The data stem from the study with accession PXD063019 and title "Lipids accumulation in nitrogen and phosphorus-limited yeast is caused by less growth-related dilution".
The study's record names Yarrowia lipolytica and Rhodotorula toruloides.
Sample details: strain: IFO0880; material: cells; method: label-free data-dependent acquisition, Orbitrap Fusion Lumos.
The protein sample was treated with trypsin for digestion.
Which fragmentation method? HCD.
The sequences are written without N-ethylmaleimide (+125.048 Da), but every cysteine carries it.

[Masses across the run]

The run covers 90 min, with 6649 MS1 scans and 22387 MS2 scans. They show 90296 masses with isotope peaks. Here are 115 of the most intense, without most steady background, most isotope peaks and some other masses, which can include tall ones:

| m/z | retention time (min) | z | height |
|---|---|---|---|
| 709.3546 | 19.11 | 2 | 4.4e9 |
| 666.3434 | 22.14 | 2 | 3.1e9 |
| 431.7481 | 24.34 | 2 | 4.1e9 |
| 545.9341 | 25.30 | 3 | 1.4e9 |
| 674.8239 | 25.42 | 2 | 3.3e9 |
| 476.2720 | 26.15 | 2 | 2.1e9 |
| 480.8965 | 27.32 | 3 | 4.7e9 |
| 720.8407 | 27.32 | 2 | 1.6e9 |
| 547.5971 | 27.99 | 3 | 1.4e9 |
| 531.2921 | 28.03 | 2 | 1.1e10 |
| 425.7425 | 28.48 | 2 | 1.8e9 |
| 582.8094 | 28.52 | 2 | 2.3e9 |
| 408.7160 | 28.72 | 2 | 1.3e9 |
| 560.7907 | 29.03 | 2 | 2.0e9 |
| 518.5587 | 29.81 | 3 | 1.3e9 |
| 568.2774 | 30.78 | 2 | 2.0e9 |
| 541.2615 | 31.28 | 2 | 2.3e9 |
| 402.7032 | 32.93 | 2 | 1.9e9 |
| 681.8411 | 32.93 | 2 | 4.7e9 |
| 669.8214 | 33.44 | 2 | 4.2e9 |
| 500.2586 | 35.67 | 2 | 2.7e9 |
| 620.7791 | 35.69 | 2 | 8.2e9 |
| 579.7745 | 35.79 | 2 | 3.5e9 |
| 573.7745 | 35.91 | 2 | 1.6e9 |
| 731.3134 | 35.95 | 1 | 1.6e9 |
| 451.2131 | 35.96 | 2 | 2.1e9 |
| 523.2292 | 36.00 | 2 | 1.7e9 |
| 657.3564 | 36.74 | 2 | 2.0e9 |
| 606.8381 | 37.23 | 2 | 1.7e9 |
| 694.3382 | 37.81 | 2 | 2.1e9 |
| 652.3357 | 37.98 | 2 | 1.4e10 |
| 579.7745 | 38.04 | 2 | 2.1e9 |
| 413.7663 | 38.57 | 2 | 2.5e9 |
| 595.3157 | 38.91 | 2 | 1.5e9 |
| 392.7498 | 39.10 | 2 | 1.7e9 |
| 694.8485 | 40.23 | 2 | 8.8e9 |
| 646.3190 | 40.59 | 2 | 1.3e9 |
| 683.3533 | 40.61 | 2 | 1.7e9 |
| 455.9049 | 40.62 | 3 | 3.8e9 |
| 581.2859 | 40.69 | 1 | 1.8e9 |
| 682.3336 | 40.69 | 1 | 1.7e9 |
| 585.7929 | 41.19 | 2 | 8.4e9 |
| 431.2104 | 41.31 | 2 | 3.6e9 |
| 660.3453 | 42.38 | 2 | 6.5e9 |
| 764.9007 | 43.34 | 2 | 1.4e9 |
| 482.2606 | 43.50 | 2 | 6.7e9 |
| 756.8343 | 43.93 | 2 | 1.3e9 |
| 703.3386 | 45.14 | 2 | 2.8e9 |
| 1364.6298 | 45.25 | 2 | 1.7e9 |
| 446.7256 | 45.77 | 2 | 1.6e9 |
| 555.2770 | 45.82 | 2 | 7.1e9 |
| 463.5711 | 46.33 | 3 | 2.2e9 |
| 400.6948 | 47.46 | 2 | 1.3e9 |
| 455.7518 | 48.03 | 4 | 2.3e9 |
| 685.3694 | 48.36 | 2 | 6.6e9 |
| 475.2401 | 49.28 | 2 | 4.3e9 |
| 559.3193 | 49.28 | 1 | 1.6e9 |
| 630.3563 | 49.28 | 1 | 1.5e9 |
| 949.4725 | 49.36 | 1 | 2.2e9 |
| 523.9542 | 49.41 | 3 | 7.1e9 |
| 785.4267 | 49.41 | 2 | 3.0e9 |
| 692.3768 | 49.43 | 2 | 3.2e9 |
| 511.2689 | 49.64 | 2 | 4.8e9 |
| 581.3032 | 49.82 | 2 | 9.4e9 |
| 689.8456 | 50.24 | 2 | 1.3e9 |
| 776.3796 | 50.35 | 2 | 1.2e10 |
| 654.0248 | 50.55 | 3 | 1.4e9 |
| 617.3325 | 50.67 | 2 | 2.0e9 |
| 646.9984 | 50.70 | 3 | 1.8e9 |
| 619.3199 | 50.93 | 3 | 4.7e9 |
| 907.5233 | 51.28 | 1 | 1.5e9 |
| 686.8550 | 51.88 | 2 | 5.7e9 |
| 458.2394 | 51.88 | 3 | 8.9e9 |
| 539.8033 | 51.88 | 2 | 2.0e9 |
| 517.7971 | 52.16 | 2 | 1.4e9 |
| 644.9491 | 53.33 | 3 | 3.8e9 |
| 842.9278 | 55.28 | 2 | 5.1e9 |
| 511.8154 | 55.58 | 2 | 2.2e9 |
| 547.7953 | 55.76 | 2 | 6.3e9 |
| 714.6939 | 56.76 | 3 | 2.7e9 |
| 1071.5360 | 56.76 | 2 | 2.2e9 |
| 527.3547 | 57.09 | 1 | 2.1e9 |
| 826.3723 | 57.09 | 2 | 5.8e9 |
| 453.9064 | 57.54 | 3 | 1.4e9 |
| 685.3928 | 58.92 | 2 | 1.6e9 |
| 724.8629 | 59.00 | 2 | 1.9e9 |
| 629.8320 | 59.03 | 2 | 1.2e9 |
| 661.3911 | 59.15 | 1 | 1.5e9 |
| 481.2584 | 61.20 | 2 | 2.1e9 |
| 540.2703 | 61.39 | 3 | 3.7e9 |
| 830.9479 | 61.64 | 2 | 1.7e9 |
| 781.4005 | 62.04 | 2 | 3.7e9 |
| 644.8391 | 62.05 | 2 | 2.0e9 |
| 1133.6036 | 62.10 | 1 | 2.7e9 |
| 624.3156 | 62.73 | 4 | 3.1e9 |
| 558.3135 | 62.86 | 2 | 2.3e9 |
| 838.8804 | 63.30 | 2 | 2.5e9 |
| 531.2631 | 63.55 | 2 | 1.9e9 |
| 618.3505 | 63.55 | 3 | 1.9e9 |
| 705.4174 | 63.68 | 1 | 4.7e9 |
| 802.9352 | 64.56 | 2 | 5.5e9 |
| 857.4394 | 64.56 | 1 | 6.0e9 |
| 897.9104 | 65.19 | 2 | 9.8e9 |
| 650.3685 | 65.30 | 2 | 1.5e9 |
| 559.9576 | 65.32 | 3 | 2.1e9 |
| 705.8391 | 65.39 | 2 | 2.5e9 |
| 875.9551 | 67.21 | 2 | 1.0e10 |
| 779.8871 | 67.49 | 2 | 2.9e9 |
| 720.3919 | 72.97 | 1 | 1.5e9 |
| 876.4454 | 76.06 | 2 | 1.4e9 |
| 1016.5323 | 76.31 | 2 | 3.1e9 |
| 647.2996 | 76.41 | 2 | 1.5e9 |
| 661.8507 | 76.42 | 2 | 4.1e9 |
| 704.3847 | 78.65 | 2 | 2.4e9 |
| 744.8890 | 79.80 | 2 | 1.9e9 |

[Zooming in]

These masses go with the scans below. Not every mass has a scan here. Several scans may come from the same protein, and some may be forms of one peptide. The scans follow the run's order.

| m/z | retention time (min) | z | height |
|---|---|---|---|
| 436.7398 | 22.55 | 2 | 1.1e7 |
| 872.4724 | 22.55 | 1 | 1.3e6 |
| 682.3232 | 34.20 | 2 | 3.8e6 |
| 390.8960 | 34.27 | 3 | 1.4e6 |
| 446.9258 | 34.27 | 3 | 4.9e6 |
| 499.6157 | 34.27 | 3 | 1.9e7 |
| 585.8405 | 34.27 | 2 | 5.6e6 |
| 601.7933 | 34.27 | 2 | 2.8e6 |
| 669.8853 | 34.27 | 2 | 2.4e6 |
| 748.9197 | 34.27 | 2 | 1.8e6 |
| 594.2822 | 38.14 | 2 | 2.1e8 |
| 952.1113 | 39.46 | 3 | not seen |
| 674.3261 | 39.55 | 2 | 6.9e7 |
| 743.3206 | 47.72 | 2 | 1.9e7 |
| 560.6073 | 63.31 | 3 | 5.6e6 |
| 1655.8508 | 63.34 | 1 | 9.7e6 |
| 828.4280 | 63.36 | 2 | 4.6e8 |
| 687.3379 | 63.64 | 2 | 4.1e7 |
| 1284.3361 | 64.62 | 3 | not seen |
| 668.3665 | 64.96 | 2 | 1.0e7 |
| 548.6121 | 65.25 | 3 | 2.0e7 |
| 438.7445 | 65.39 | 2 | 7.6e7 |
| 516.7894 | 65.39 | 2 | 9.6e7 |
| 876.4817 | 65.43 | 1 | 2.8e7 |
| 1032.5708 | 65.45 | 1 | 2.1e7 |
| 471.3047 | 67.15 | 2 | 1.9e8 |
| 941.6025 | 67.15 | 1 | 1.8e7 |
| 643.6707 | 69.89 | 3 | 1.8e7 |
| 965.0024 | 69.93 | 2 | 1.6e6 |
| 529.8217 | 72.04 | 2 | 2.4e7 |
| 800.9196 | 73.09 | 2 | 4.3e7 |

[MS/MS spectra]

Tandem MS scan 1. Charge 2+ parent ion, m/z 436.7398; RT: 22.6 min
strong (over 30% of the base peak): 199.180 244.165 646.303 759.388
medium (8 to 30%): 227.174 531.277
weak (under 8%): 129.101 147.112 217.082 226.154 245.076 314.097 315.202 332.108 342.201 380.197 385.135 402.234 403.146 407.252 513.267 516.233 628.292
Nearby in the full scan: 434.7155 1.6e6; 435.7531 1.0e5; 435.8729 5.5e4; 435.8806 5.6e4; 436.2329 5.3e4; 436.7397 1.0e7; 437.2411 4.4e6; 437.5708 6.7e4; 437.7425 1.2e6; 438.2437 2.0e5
Putative IDs:
- IIDESAPK 0.85
- ILDESAPK 0.10
The I/L forms fit the peaks equally well.
From: RHTO0S09e07580g1_1 (RHTO0S_09e07580g, A0A061BCJ1)
Peaks accounted for (first sequence):
- y1, 147.11
- y2, 244.17
- y3, 315.20
- y4, 402.23
- y5, 531.28
- y6, 646.30
- y7, 759.39
- y7^2+, 380.20
- b2, 227.17
- b3, 342.20
- y1-H2O, 129.10
- y2-H2O, 226.15
- y5-H2O, 513.27
- y6-H2O, 628.29
- a2, 199.18
- int. ES, 217.08
- int. DE, 245.08
- int. DES-H2O, 314.10
- int. DES, 332.11
- int. DESA, 403.15

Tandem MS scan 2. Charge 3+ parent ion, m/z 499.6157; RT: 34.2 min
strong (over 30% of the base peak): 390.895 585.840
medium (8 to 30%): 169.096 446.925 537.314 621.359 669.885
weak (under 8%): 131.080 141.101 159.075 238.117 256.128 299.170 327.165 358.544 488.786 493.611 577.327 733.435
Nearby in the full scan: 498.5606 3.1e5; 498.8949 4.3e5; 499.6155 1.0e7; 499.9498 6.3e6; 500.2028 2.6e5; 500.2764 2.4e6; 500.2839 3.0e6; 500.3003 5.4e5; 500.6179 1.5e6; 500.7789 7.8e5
Putative IDs:
- ASPAPPSRPPVAPPR 0.90
From: RHTO0S09e07580g1_1 (RHTO0S_09e07580g, A0A061BCJ1)
Peaks accounted for:
- y7, 733.44
- y9^2+, 488.79
- y10^2+, 537.31
- y11^2+, 585.84
- y12^2+, 621.36
- y13^2+, 669.89
- y13^3+, 446.93
- b2, 159.08
- b3, 256.13
- b4, 327.17
- y11-NH3^2+, 577.33
- b3-H2O, 238.12
- a2, 131.08
- a4, 299.17
- p-H2O^3+, 493.61
- int. PA-CO, 141.10
- int. PA, 169.10

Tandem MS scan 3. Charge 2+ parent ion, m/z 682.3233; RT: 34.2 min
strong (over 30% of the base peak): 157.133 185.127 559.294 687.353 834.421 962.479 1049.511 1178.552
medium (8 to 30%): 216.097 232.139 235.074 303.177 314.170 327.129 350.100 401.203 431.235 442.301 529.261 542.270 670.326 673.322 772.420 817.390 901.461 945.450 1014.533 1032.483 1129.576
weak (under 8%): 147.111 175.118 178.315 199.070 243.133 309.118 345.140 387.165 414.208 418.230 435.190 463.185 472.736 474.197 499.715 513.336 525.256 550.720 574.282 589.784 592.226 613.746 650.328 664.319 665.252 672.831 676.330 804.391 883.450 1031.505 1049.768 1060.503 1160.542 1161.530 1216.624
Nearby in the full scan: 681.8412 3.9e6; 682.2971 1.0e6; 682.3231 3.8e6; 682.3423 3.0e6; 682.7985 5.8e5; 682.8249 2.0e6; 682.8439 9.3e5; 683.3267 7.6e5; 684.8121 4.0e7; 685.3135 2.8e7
Putative IDs:
- M(+15.99)SDIEGSDAPVVK 0.99
From: U3 small nucleolar ribonucleoprotein protein IMP3 (FGENESH: predicted gene_5.254, A0A0K3CD76)
Peaks accounted for:
- y1, 147.11
- y4, 442.30
- y5, 513.34
- y8, 772.42
- y9, 901.46
- y10, 1014.53
- y11, 1129.58
- b2, 235.07
- b3, 350.10
- b4, 463.19
- b5, 592.23
- y9-H2O, 883.45
- a4, 435.19
- p-H2O^2+, 673.32
Looks chimeric with: ALESQFQQQAGR (2+, m/z 681.84): y1 175.12, b2 185.13, y2 232.14, y3 303.18, b3 314.17, b4 401.20, y4 431.24, b5 529.26, y5 559.29, b6 676.33, y6 687.35, b7 804.39, y7 834.42, y8 962.48, y9 1049.51, b9 1060.50, y10 1178.55

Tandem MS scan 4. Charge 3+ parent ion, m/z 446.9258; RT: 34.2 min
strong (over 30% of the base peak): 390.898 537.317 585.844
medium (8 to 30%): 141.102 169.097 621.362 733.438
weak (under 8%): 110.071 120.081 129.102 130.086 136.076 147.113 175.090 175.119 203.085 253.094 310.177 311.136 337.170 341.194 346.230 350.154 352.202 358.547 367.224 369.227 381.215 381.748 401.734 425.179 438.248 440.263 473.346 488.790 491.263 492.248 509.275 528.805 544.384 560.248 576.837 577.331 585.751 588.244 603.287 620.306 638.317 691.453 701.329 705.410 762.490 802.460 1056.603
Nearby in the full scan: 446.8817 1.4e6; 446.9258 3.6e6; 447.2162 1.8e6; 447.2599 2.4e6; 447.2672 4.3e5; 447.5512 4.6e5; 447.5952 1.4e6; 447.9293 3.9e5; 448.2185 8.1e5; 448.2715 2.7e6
Relative to scan 2, this peptide measures about 158.07 Da lighter. The two peak together, so the shorter may have broken off the longer in the ion source. The peaks in common include that scan's y7, y9^2+, y10^2+, y11^2+ and y12^2+. Moved by the same mass: that scan's b4 to 169.10 (b2 here).
Putative IDs:
- PAPPSRPPVAPPR 0.98
From: RHTO0S09e07580g1_1 (RHTO0S_09e07580g, A0A061BCJ1)
Peaks accounted for:
- y1, 175.12
- y3, 369.23
- y4, 440.26
- y7, 733.44
- y7^2+, 367.22
- y9^2+, 488.79
- y10^2+, 537.32
- y10^3+, 358.55
- y11^2+, 585.84
- y11^3+, 390.90
- y12^2+, 621.36
- b2, 169.10
- b7^2+, 352.20
- y10-NH3, 1056.60
- y10-NH3^2+, 528.81
- y11-H2O^2+, 576.84
- y11-NH3^2+, 577.33
- a2, 141.10
- int. PSR, 341.19
- int. PPSR, 438.25

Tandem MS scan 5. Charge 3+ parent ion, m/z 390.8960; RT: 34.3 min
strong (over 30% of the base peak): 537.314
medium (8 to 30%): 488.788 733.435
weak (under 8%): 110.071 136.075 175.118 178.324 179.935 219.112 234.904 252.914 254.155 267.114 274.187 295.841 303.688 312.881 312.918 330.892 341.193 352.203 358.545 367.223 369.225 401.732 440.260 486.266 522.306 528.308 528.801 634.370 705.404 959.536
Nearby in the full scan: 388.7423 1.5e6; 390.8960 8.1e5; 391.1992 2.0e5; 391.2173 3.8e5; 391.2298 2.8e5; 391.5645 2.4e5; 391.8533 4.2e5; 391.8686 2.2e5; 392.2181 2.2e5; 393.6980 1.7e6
Against scan 4, the neutral mass is about 168.09 Da lighter. The two peak together, so the shorter may have broken off the longer in the ion source. Shared peaks include scan 4's y1, y3, y4, y7, y7^2+, y9^2+, y10^2+ and y10^3+.
Putative IDs:
- PPSRPPVAPPR 0.99
From: RHTO0S09e07580g1_1 (RHTO0S_09e07580g, A0A061BCJ1)
Peaks accounted for:
- y1, 175.12
- y3, 369.23
- y4, 440.26
- y7, 733.44
- y7^2+, 367.22
- y9^2+, 488.79
- y10^2+, 537.31
- y10^3+, 358.55
- b8^2+, 401.73
- y5-NH3, 522.31
- y9-NH3, 959.54
- y10-H2O^2+, 528.31
- y10-NH3^2+, 528.80
- int. PSR, 341.19
- int. PSRPPV, 634.37

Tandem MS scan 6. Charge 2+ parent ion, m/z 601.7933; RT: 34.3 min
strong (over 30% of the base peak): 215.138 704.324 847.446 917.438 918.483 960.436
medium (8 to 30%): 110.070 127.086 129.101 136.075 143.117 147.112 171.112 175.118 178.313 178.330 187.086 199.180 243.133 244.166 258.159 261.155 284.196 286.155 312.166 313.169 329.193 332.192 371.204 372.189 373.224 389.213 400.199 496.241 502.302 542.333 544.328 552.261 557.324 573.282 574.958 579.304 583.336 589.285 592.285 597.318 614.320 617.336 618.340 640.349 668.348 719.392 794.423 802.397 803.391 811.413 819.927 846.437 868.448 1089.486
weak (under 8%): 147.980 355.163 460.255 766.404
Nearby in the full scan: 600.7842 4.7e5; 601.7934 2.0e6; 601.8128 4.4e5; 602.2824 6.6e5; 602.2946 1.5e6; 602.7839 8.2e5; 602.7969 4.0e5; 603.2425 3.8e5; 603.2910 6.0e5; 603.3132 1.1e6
Putative IDs:
- VWNVDEQAGGK 0.99
From: BY PROTMAP: gi|342320437|gb|EGU12377.1| Transducin family protein/WD-40 repeat family protein [Rhodotorula glutinis ATCC 204091] (FGENESH: predicted gene_7.357, A0A0K3CLM5)
Peaks accounted for:
- y1, 147.11
- y3, 261.16
- y4, 332.19
- y5, 460.26
- y6, 589.29
- y7, 704.32
- y8, 803.39
- y9, 917.44
- y10^2+, 552.26
- b2, 286.16
- b3, 400.20
- y1-H2O, 129.10
- a2, 258.16

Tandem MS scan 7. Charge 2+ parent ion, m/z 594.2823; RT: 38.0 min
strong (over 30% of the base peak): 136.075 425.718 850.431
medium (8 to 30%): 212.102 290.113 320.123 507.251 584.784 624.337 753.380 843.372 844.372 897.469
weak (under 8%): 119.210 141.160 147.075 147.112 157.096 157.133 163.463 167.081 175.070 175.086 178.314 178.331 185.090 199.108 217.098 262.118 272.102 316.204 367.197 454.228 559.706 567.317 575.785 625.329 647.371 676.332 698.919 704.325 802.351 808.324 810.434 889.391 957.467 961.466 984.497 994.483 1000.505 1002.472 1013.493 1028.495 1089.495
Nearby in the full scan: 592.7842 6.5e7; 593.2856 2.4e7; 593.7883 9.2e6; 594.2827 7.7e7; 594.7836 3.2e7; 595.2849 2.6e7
Putative IDs:
- SSYPEGLSGYK 0.99
From: BY PROTMAP: gi|472583685|gb|EMS21309.1| glutamyl-trna synthetase [Rhodosporidium toruloides NP11] gi|647403271|emb|CDR49413.1| RHTO0S26e01222g1_1 [Rhodosporidium toruloides] (FGENESH: predicted gene_4.176, A0A0K3C9V1)
Peaks accounted for:
- y1, 147.11
- y3, 367.20
- y4, 454.23
- y5, 567.32
- y6, 624.34
- y7, 753.38
- y8, 850.43
- y8^2+, 425.72
- y9, 1013.49
- y9^2+, 507.25
- b2, 175.07
- b3-H2O, 320.12
- a2, 147.08
- imm Y, 136.08

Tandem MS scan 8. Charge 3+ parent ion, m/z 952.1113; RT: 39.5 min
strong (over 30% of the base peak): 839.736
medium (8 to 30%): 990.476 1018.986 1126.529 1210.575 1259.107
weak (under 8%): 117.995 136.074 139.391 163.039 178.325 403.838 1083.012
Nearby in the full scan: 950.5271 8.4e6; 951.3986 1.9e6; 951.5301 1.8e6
Putative IDs:
- SSYPPASQGPPPGAGEQLSAEEEEQRR 0.60
From: Class E vacuolar protein-sorting machinery protein HSE1 (FGENESH: predicted gene_1.808, A0A0K3C8K1), if the peptide is right
Peaks accounted for:
- y18^2+, 990.48
- y19^2+, 1018.99
- y20^2+, 1083.01
- y21^2+, 1126.53
- y23^2+, 1210.58
- y24^2+, 1259.11
- y24^3+, 839.74
- imm Y, 136.07

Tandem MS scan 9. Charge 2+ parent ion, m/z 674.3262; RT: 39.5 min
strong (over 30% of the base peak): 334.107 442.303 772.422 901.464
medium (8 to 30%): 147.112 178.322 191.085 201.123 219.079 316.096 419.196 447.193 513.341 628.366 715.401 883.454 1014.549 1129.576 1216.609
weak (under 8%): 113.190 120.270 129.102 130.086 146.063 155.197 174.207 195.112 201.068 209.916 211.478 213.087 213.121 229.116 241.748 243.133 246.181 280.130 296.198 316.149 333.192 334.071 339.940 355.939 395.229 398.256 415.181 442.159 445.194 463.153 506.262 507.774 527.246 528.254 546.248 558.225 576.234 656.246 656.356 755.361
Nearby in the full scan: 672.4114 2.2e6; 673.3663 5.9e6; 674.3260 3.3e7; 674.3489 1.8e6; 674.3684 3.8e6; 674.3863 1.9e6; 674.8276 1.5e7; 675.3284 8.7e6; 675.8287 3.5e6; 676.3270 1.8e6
Compared with scan 3, this peptide measures about 15.99 Da lighter. The peaks in common include that scan's y1, y4, y5, y8, y9, y10 and y11. Moved by the same mass: that scan's b2 to 219.08, b3 to 334.11, b4 to 447.19, b5 to 576.23.
Putative IDs:
- MSDIEGSDAPVVK 0.99
From: U3 small nucleolar ribonucleoprotein protein IMP3 (FGENESH: predicted gene_5.254, A0A0K3CD76)
Peaks accounted for:
- y1, 147.11
- y2, 246.18
- y4, 442.30
- y5, 513.34
- y6, 628.37
- y7, 715.40
- y8, 772.42
- y9, 901.46
- y10, 1014.55
- y10^2+, 507.77
- y11, 1129.58
- y12, 1216.61
- b2, 219.08
- b3, 334.11
- b4, 447.19
- b5, 576.23
- y1-H2O, 129.10
- y1-NH3, 130.09
- y9-H2O, 883.45
- b2-H2O, 201.07
- b3-H2O, 316.10
- b5-H2O, 558.23
- a2, 191.09
- a4, 419.20
- int. IE, 243.13
- int. PVV, 296.20
- int. SDI, 316.15
- int. DIEG, 415.18
- int. SDIE, 445.19

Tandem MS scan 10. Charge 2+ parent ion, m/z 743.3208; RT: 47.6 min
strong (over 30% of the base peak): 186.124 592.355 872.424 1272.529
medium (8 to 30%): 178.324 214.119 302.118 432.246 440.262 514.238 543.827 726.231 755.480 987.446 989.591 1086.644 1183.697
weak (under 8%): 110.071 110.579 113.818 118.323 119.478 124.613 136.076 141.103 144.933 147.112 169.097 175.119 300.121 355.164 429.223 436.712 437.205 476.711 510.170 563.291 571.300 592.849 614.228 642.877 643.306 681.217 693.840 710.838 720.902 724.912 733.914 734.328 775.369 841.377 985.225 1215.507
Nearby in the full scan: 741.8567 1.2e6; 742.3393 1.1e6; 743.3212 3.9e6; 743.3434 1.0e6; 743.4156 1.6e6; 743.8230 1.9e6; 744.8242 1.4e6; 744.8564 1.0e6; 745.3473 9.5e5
Putative IDs:
- NVGCDPPDMPTSK 0.99
From: Glycoside hydrolase family 16 protein (Rt10032_c02g1056, A0A511K9N0)
Peaks accounted for:
- y1, 147.11
- y4, 432.25
- y5, 563.29
- y7, 775.37
- y8, 872.42
- y8^2+, 436.71
- y9, 987.45
- y10, 1215.51
- y11, 1272.53
- b2, 214.12
- b5, 614.23
- a2, 186.12
- p-H2O^2+, 734.33

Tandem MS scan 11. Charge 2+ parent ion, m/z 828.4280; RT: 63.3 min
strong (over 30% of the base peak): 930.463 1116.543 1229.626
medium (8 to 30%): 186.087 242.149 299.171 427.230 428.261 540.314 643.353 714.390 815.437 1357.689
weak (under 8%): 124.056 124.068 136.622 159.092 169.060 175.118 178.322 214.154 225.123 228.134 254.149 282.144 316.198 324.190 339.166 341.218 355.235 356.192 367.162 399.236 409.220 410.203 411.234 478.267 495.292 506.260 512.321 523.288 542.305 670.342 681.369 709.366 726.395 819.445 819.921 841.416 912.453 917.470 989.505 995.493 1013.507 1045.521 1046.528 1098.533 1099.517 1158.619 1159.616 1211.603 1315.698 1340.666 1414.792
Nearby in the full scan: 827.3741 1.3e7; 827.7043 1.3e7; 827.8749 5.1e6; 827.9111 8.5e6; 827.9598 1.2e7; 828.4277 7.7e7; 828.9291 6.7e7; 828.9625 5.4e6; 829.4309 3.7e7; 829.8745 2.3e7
Putative IDs:
- ANLQIWDTATNPGVR 0.99
From: BY PROTMAP: gi|342320437|gb|EGU12377.1| Transducin family protein/WD-40 repeat family protein [Rhodotorula glutinis ATCC 204091] (FGENESH: predicted gene_7.357, A0A0K3CLM5)
Peaks accounted for:
- y1, 175.12
- y4, 428.26
- y5, 542.31
- y6, 643.35
- y7, 714.39
- y8, 815.44
- y9, 930.46
- y10, 1116.54
- y11, 1229.63
- y12, 1357.69
- b2, 186.09
- b3, 299.17
- b4, 427.23
- b5, 540.31
- b6, 726.40
- b7, 841.42
- b9, 1013.51
- y4-NH3, 411.23
- y9-H2O, 912.45
- y10-H2O, 1098.53
- y10-NH3, 1099.52
- y12-NH3, 1340.67
- y12-H2O^2+, 670.34
- b2-NH3, 169.06
- b3-NH3, 282.14
- b4-H2O, 409.22
- b4-NH3, 410.20
- b5-NH3, 523.29
- b6-NH3, 709.37
- b9-H2O, 995.49
- a4, 399.24
- a5, 512.32
- p-NH3^2+, 819.92
- int. LQ-CO, 214.15
- int. NL, 228.13
- int. LQ, 242.15
- int. PGV, 254.15
- int. LQI, 355.24
- int. NLQ, 356.19
- imm W, 159.09

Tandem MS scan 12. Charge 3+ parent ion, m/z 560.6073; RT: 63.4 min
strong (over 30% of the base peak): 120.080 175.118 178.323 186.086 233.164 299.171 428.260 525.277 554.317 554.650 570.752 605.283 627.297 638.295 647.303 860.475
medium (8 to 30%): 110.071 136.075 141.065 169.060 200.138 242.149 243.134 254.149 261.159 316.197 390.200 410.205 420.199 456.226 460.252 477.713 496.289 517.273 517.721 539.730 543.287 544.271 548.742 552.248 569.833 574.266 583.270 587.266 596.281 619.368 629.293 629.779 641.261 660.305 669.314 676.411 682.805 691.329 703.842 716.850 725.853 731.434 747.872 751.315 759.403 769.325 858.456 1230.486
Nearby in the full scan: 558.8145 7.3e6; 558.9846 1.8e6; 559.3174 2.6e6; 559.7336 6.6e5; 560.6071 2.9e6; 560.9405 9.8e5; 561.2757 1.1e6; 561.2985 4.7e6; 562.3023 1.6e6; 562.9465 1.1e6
Relative to scan 11, this peptide measures about 23.96 Da heavier. Recurring here: that scan's b2, b3, y1 and y4.
Putative IDs:
- ANLQIWDTATNPGVR with an aluminium ion in place of three protons (+23.958 Da) (unlocalised) 0.90
From: BY PROTMAP: gi|342320437|gb|EGU12377.1| Transducin family protein/WD-40 repeat family protein [Rhodotorula glutinis ATCC 204091] (FGENESH: predicted gene_7.357, A0A0K3CLM5)
Peaks accounted for:
- y1, 175.12
- y4, 428.26
- y9^2+, 477.71
- y10^2+, 570.75
- y11^2+, 627.30
- y12^2+, 691.33
- y13^2+, 747.87
- b2, 186.09
- b3, 299.17
- y5-NH3, 525.28
- y12-NH3^2+, 682.81
- b2-NH3, 169.06
- b4-NH3, 410.21
- int. PGV, 254.15

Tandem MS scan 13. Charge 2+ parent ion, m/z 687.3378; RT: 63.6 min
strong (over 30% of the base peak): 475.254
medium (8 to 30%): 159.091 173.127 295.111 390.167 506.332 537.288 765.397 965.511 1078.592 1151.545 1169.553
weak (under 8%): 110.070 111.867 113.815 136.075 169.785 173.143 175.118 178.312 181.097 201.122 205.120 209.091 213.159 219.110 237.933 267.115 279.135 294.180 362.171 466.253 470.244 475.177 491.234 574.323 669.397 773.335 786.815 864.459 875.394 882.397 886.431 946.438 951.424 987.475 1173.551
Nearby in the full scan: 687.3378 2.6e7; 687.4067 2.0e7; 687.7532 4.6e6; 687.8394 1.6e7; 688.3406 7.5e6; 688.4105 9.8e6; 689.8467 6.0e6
Putative IDs:
- SLWTLAAHDSSVS 0.90
From: BY PROTMAP: gi|342320437|gb|EGU12377.1| Transducin family protein/WD-40 repeat family protein [Rhodotorula glutinis ATCC 204091] (FGENESH: predicted gene_7.357, A0A0K3CLM5)
Peaks accounted for:
- y2, 205.12
- y8, 773.34
- y9, 886.43
- y10, 987.48
- y11, 1173.55
- b2, 201.12
- b11, 1169.55
- b4-H2O, 470.24
- b11-H2O, 1151.55
- a2, 173.13
- imm H, 110.07
- imm W, 159.09

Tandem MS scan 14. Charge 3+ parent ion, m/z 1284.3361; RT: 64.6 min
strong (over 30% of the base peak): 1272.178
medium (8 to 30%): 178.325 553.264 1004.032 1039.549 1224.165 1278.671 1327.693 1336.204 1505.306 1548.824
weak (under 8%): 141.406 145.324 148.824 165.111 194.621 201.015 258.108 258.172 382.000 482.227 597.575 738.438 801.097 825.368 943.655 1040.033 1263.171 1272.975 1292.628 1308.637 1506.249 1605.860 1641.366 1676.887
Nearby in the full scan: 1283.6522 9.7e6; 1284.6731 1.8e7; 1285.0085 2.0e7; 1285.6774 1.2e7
Putative IDs:
- QLEQAANSPLQQPPASLAPSSSSSPPLRPAPSALQATR 0.60
From: BY PROTMAP: gi|342320437|gb|EGU12377.1| Transducin family protein/WD-40 repeat family protein [Rhodotorula glutinis ATCC 204091] (FGENESH: predicted gene_7.357, A0A0K3CLM5), if the peptide is right
Peaks accounted for:
- y20^2+, 1004.03
- y21^2+, 1039.55
- y26^2+, 1272.18
- y27^2+, 1336.20
- y30^2+, 1505.31
- y31^2+, 1548.82
- y32^2+, 1605.86
- y33^2+, 1641.37
- y34^2+, 1676.89
- b12, 1308.64
- y26-H2O^2+, 1263.17
- y27-NH3^2+, 1327.69
- b4-NH3, 482.23
- b5-NH3, 553.26
- b8-NH3, 825.37
- p-NH3^3+, 1278.67
- int. EQ, 258.11

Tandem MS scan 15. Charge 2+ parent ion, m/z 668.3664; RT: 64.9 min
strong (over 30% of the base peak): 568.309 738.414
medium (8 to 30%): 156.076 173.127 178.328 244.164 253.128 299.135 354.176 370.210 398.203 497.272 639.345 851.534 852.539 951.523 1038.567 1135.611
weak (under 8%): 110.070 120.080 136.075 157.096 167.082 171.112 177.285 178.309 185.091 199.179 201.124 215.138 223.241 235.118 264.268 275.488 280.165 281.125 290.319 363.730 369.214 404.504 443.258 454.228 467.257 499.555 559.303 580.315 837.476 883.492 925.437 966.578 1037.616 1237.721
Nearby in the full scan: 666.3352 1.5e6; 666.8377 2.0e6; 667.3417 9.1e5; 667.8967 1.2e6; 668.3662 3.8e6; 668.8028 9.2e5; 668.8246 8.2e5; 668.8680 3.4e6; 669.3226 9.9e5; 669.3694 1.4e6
Putative IDs:
- SLPSNVVATITPH 0.99
From: BY PROTMAP: gi|472587012|gb|EMS24511.1| dihydroorotase [Rhodosporidium toruloides NP11] gi|647394803|emb|CDR36037.1| RHTO0S01e12794g1_1 [Rhodosporidium toruloides] (FGENESH: predicted gene_2.338, A0A0K3C8W9)
Peaks accounted for:
- y1, 156.08
- y2, 253.13
- y3, 354.18
- y4, 467.26
- y5, 568.31
- y6, 639.35
- y7, 738.41
- y8, 837.48
- y9, 951.52
- y10, 1038.57
- y11, 1135.61
- b2, 201.12
- y2-H2O, 235.12
- y11-H2O^2+, 559.30
- b3-H2O, 280.17
- b6-H2O, 580.32
- a2, 173.13
- int. PS-CO, 157.10
- int. PS-H2O, 167.08
- int. VA, 171.11
- int. PS, 185.09
- int. TI, 215.14
- int. PSN-H2O, 281.13
- int. PSN, 299.14
- int. PSNV, 398.20
- int. PSNVV, 497.27
- imm H, 110.07

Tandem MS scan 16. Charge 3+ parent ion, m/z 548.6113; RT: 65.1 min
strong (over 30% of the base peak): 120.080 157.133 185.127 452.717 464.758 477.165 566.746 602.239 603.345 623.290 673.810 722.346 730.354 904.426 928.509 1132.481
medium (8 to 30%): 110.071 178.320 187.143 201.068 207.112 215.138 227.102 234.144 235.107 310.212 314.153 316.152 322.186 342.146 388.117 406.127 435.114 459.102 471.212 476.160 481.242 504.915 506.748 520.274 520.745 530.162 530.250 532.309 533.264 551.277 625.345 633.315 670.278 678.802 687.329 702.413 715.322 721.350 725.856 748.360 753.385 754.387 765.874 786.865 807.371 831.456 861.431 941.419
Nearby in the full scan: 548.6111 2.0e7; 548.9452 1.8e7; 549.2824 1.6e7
Putative IDs:
- LALTLCPSSHSSFR 0.99
From: Acetyltransferase (FGENESH: predicted gene_10.114, A0A0K3CQF1)
Peaks accounted for:
- y2, 322.19
- y5, 633.32
- y7, 807.37
- y8, 904.43
- y8^2+, 452.72
- y9, 1132.48
- y9^2+, 566.75
- y10^2+, 623.29
- y11^2+, 673.81
- y12^2+, 730.35
- y13^2+, 765.87
- b2, 185.13
- y12-H2O^2+, 721.35
- a2, 157.13
- imm H, 110.07
- imm F, 120.08

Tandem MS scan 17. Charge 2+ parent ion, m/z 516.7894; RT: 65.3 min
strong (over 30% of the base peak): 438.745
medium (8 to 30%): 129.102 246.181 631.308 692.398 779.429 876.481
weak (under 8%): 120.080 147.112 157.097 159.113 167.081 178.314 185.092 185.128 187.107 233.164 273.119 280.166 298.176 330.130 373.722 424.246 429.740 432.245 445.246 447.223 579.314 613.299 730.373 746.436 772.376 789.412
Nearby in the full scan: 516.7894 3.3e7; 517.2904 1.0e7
Putative IDs:
- GVPSLFADVK 0.99
From: Acetyltransferase (FGENESH: predicted gene_10.114, A0A0K3CQF1)
Peaks accounted for:
- y1, 147.11
- y2, 246.18
- y4, 432.25
- y5, 579.31
- y6, 692.40
- y7, 779.43
- y8, 876.48
- y8^2+, 438.75
- b2, 157.10
- y8-H2O^2+, 429.74
- a2, 129.10
- int. PS-H2O, 167.08
- int. PS, 185.09
- int. PSL-H2O, 280.17
- int. PSL, 298.18
- int. PSLF, 445.25
- int. LFAD, 447.22
- int. PSLFAD, 631.31
- imm F, 120.08

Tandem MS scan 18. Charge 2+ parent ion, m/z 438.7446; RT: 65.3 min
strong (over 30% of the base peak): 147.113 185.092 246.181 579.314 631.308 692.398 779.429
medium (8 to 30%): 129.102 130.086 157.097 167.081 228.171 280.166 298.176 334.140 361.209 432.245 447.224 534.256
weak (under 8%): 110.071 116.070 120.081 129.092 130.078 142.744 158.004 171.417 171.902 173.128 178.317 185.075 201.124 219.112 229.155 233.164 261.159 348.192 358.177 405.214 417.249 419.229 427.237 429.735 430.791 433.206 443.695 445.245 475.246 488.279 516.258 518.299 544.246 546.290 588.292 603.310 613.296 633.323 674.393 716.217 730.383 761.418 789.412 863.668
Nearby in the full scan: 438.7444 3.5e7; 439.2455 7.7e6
Against scan 17, the neutral mass is about 156.09 Da lighter. The two peak together, so the shorter may have broken off the longer in the ion source. The peaks in common include scan 17's y1, y2, y4, y5, y6 and y7.
Putative IDs:
- PSLFADVK 0.99
From: Acetyltransferase (FGENESH: predicted gene_10.114, A0A0K3CQF1)
Peaks accounted for:
- y1, 147.11
- y2, 246.18
- y3, 361.21
- y4, 432.25
- y5, 579.31
- y6, 692.40
- y7, 779.43
- b2, 185.09
- b3, 298.18
- b4, 445.25
- b6, 631.31
- b7, 730.38
- y1-H2O, 129.10
- y1-NH3, 130.09
- y2-H2O, 228.17
- y2-NH3, 229.16
- y6-H2O, 674.39
- y7-H2O, 761.42
- b2-H2O, 167.08
- b3-H2O, 280.17
- b4-H2O, 427.24
- b6-H2O, 613.30
- a2, 157.10
- a4, 417.25
- a6, 603.31
- p-H2O^2+, 429.74
- int. SL-CO, 173.13
- int. SL, 201.12
- int. FA, 219.11
- int. LF-CO, 233.16
- int. LF, 261.16
- int. FAD, 334.14
- int. SLF, 348.19
- int. SLFA, 419.23
- int. FADV, 433.21
- int. LFAD, 447.22
- imm F, 120.08

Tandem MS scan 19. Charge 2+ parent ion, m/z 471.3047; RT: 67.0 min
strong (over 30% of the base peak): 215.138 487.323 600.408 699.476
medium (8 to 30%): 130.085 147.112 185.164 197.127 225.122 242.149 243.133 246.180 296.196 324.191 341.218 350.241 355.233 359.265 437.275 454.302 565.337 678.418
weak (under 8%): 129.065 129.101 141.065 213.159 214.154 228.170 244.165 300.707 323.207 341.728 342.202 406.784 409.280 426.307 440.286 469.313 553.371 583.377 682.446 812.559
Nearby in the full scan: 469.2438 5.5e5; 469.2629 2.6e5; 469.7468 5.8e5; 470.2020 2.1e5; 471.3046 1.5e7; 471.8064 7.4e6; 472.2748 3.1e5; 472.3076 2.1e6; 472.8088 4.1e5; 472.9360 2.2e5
Putative IDs:
- ELVLQLVK 0.99
From: Acetyltransferase (FGENESH: predicted gene_10.114, A0A0K3CQF1)
Peaks accounted for:
- y1, 147.11
- y2, 246.18
- y3, 359.27
- y4, 487.32
- y4^2+, 244.17
- y5, 600.41
- y5^2+, 300.71
- y6, 699.48
- y6^2+, 350.24
- y7, 812.56
- y7^2+, 406.78
- b2, 243.13
- b3, 342.20
- y1-H2O, 129.10
- y1-NH3, 130.09
- y2-H2O, 228.17
- y4-H2O, 469.31
- y5-NH3, 583.38
- y6-NH3, 682.45
- y6-NH3^2+, 341.73
- b2-H2O, 225.12
- b3-H2O, 324.19
- b4-H2O, 437.28
- b5-H2O, 565.34
- b6-H2O, 678.42
- a2, 215.14
- int. LV-CO, 185.16
- int. LV, 213.16
- int. LQ-CO, 214.15
- int. LQ, 242.15
- int. VLQ, 341.22
- int. LQL, 355.23
- int. LVLQ, 454.30

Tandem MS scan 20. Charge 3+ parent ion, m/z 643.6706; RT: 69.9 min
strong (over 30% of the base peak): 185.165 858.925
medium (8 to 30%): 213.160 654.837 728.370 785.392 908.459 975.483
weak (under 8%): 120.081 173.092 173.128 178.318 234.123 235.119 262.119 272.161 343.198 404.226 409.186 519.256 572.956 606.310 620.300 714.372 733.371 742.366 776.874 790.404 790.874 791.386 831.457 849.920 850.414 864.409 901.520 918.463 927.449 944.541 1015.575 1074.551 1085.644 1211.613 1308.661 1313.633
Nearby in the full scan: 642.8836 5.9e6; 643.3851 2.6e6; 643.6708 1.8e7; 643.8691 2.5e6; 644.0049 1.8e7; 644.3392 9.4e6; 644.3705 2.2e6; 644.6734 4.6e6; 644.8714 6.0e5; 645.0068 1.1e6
Putative IDs:
- IVFNFPHVGQGITDQTR 0.99
From: RHTO0S06e00342g1_1 (RHTO0S_06e00342g, A0A061AUG7)
Peaks accounted for:
- y3, 404.23
- y4, 519.26
- y5, 620.30
- y7, 790.40
- y8, 918.46
- y9, 975.48
- y10, 1074.55
- y11, 1211.61
- y11^2+, 606.31
- y12, 1308.66
- y12^2+, 654.84
- y13^2+, 728.37
- y14^2+, 785.39
- y15^2+, 858.93
- y15^3+, 572.96
- y16^2+, 908.46
- b2, 213.16
- y14-NH3^2+, 776.87
- y15-H2O^2+, 849.92
- y15-NH3^2+, 850.41
- a2, 185.17
- int. FN-CO, 234.12
- int. PH, 235.12
- int. FN, 262.12
- int. GIT, 272.16
- int. FNF, 409.19
- imm F, 120.08

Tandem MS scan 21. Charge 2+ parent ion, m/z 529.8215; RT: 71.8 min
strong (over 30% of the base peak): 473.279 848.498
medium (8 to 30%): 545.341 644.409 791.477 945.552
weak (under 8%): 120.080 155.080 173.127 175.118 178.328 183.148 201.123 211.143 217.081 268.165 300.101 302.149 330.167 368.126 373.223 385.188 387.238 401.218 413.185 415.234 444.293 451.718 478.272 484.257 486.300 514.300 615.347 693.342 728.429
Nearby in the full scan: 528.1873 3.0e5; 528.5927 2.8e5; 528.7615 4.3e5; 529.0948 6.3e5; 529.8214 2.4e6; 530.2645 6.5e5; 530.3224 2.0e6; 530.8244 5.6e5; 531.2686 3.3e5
Putative IDs:
- LPGFVTGLVR 0.99
From: Protein HGH1 homolog (FGENESH: predicted gene_2.451, A0A0K3CE18)
Peaks accounted for:
- y1, 175.12
- y4, 444.29
- y5, 545.34
- y6, 644.41
- y7, 791.48
- y8, 848.50
- y9, 945.55
- y9^2+, 473.28
- b2, 211.14
- b3, 268.17
- b4, 415.23
- b5, 514.30
- b6, 615.35
- y7-H2O^2+, 387.24
- a2, 183.15
- int. PG, 155.08
- int. VT-CO, 173.13
- int. VT, 201.12
- int. PGF, 302.15
- int. PGFV, 401.22
- imm F, 120.08

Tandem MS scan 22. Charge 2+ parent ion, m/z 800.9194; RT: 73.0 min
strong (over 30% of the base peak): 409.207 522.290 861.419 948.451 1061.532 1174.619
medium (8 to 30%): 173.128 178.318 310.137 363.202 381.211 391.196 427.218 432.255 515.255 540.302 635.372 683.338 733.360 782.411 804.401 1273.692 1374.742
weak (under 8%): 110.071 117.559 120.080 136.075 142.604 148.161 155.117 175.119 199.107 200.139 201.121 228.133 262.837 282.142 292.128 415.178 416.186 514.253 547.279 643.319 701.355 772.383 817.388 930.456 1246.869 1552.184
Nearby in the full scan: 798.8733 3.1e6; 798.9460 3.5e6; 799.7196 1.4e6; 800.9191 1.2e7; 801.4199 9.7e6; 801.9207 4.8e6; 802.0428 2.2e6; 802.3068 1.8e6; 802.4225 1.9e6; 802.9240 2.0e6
Putative IDs:
- EPTVLLSGAWDGTVR 0.99
From: BY PROTMAP: gi|342320437|gb|EGU12377.1| Transducin family protein/WD-40 repeat family protein [Rhodotorula glutinis ATCC 204091] (FGENESH: predicted gene_7.357, A0A0K3CLM5)
Peaks accounted for:
- y1, 175.12
- y4, 432.26
- y5, 547.28
- y6, 733.36
- y7, 804.40
- y8, 861.42
- y9, 948.45
- y10, 1061.53
- y11, 1174.62
- y12, 1273.69
- y13, 1374.74
- b4, 427.22
- b5, 540.30
- b3-H2O, 310.14
- b4-H2O, 409.21
- b5-H2O, 522.29
- b6-H2O, 635.37
- a2, 199.11
- int. TV-CO, 173.13
- int. TV, 201.12

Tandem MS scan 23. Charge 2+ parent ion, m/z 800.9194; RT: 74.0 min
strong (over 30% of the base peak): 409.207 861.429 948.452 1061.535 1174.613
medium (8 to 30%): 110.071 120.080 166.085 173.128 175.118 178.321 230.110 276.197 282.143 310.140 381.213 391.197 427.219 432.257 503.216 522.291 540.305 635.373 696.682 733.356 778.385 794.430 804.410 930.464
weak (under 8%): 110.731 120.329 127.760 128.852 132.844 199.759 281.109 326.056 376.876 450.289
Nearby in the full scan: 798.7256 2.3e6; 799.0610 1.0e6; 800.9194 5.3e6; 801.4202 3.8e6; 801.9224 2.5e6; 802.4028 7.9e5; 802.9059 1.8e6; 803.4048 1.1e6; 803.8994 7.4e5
Same precursor as scan 22. The peaks in common include that scan's y1, y4, y6, y7, y8, y9, y10 and y11.
Putative IDs:
- EPTVLLSGAWDGTVR 0.99
From: BY PROTMAP: gi|342320437|gb|EGU12377.1| Transducin family protein/WD-40 repeat family protein [Rhodotorula glutinis ATCC 204091] (FGENESH: predicted gene_7.357, A0A0K3CLM5)
Peaks accounted for:
- y1, 175.12
- y4, 432.26
- y6, 733.36
- y7, 804.41
- y8, 861.43
- y9, 948.45
- y10, 1061.54
- y11, 1174.61
- b4, 427.22
- b5, 540.31
- b3-H2O, 310.14
- b4-H2O, 409.21
- b5-H2O, 522.29
- b6-H2O, 635.37

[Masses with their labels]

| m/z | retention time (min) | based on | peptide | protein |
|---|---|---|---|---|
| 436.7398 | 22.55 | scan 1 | IIDESAPK | RHTO0S09e07580g1_1 (A0A061BCJ1) |
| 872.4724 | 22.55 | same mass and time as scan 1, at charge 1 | IIDESAPK | RHTO0S09e07580g1_1 (A0A061BCJ1) |
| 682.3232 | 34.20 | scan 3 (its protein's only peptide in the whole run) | M(+15.99)SDIEGSDAPVVK | U3 small nucleolar ribonucleoprotein protein IMP3 (A0A0K3CD76) (rests on one peptide) |
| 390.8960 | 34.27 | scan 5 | PPSRPPVAPPR | RHTO0S09e07580g1_1 (A0A061BCJ1) |
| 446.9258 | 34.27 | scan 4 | PAPPSRPPVAPPR | RHTO0S09e07580g1_1 (A0A061BCJ1) |
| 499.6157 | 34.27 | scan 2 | ASPAPPSRPPVAPPR | RHTO0S09e07580g1_1 (A0A061BCJ1) |
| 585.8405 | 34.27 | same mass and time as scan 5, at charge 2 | PPSRPPVAPPR | RHTO0S09e07580g1_1 (A0A061BCJ1) |
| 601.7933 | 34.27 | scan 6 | VWNVDEQAGGK | BY PROTMAP: gi|342320437|gb|EGU12377.1| Transducin family protein/WD-40 repeat family protein [Rhodotorula glutinis ATCC 204091] (A0A0K3CLM5) |
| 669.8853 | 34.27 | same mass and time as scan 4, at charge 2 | PAPPSRPPVAPPR | RHTO0S09e07580g1_1 (A0A061BCJ1) |
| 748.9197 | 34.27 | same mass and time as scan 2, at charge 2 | ASPAPPSRPPVAPPR | RHTO0S09e07580g1_1 (A0A061BCJ1) |
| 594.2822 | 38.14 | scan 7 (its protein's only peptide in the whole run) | SSYPEGLSGYK | BY PROTMAP: gi|472583685|gb|EMS21309.1| glutamyl-trna synthetase [Rhodosporidium toruloides NP11] gi|647403271|emb|CDR49413.1| RHTO0S26e01222g1_1 [Rhodosporidium toruloides] (A0A0K3C9V1) (rests on one peptide) |
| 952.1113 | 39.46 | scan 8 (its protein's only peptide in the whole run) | SSYPPASQGPPPGAGEQLSAEEEEQRR (uncertain) | Class E vacuolar protein-sorting machinery protein HSE1 (A0A0K3C8K1), if the peptide is right (rests on one peptide) |
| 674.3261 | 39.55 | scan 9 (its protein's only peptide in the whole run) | MSDIEGSDAPVVK | U3 small nucleolar ribonucleoprotein protein IMP3 (A0A0K3CD76) (rests on one peptide) |
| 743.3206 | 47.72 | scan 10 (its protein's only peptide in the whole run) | NVGCDPPDMPTSK | Glycoside hydrolase family 16 protein (A0A511K9N0) (rests on one peptide) |
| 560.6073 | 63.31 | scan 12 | ANLQIWDTATNPGVR and an aluminium ion in place of three protons (+23.958 Da), position not fixed by the fragments | BY PROTMAP: gi|342320437|gb|EGU12377.1| Transducin family protein/WD-40 repeat family protein [Rhodotorula glutinis ATCC 204091] (A0A0K3CLM5) |
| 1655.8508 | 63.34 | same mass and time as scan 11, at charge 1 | ANLQIWDTATNPGVR | BY PROTMAP: gi|342320437|gb|EGU12377.1| Transducin family protein/WD-40 repeat family protein [Rhodotorula glutinis ATCC 204091] (A0A0K3CLM5) |
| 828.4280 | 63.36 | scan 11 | ANLQIWDTATNPGVR | BY PROTMAP: gi|342320437|gb|EGU12377.1| Transducin family protein/WD-40 repeat family protein [Rhodotorula glutinis ATCC 204091] (A0A0K3CLM5) |
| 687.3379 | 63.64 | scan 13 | SLWTLAAHDSSVS | BY PROTMAP: gi|342320437|gb|EGU12377.1| Transducin family protein/WD-40 repeat family protein [Rhodotorula glutinis ATCC 204091] (A0A0K3CLM5) |
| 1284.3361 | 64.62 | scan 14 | QLEQAANSPLQQPPASLAPSSSSSPPLRPAPSALQATR (uncertain) | BY PROTMAP: gi|342320437|gb|EGU12377.1| Transducin family protein/WD-40 repeat family protein [Rhodotorula glutinis ATCC 204091] (A0A0K3CLM5), if the peptide is right |
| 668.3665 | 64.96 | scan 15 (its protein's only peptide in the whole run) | SLPSNVVATITPH | BY PROTMAP: gi|472587012|gb|EMS24511.1| dihydroorotase [Rhodosporidium toruloides NP11] gi|647394803|emb|CDR36037.1| RHTO0S01e12794g1_1 [Rhodosporidium toruloides] (A0A0K3C8W9) (rests on one peptide) |
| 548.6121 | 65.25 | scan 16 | LALTLCPSSHSSFR | Acetyltransferase (A0A0K3CQF1) |
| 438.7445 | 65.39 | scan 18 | PSLFADVK | Acetyltransferase (A0A0K3CQF1) |
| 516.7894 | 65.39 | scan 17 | GVPSLFADVK | Acetyltransferase (A0A0K3CQF1) |
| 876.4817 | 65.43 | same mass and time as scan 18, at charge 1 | PSLFADVK | Acetyltransferase (A0A0K3CQF1) |
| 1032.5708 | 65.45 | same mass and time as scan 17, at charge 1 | GVPSLFADVK | Acetyltransferase (A0A0K3CQF1) |
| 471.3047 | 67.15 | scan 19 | ELVLQLVK | Acetyltransferase (A0A0K3CQF1) |
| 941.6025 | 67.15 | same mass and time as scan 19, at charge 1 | ELVLQLVK | Acetyltransferase (A0A0K3CQF1) |
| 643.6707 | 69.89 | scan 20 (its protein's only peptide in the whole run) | IVFNFPHVGQGITDQTR | RHTO0S06e00342g1_1 (A0A061AUG7) (rests on one peptide) |
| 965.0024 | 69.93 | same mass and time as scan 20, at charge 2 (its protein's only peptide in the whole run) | IVFNFPHVGQGITDQTR | RHTO0S06e00342g1_1 (A0A061AUG7) (rests on one peptide) |
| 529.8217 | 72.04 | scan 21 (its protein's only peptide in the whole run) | LPGFVTGLVR | Protein HGH1 homolog (A0A0K3CE18) (rests on one peptide) |
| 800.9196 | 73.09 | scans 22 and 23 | EPTVLLSGAWDGTVR | BY PROTMAP: gi|342320437|gb|EGU12377.1| Transducin family protein/WD-40 repeat family protein [Rhodotorula glutinis ATCC 204091] (A0A0K3CLM5) |

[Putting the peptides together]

- Scans 1, 2, 4 and 5: 4 peptides of RHTO0S09e07580g1_1 (RHTO0S_09e07580g, A0A061BCJ1). These scans cover residues 32-39 and 113-127 of its 495 residues.
- Scans 6, 11, 12, 13, 22 and 23: 4 peptides of BY PROTMAP: gi|342320437|gb|EGU12377.1| Transducin family protein/WD-40 repeat family protein [Rhodotorula glutinis ATCC 204091] (FGENESH: predicted gene_7.357, A0A0K3CLM5). These scans cover residues 755-769, 832-844, 867-877 and 913-927 of its 964 residues. Scan 14 may belong here too.
- Scans 16, 17, 18 and 19: 4 peptides of Acetyltransferase (FGENESH: predicted gene_10.114, A0A0K3CQF1). These scans cover residues 332-345, 359-368 and 870-877 of its 948 residues.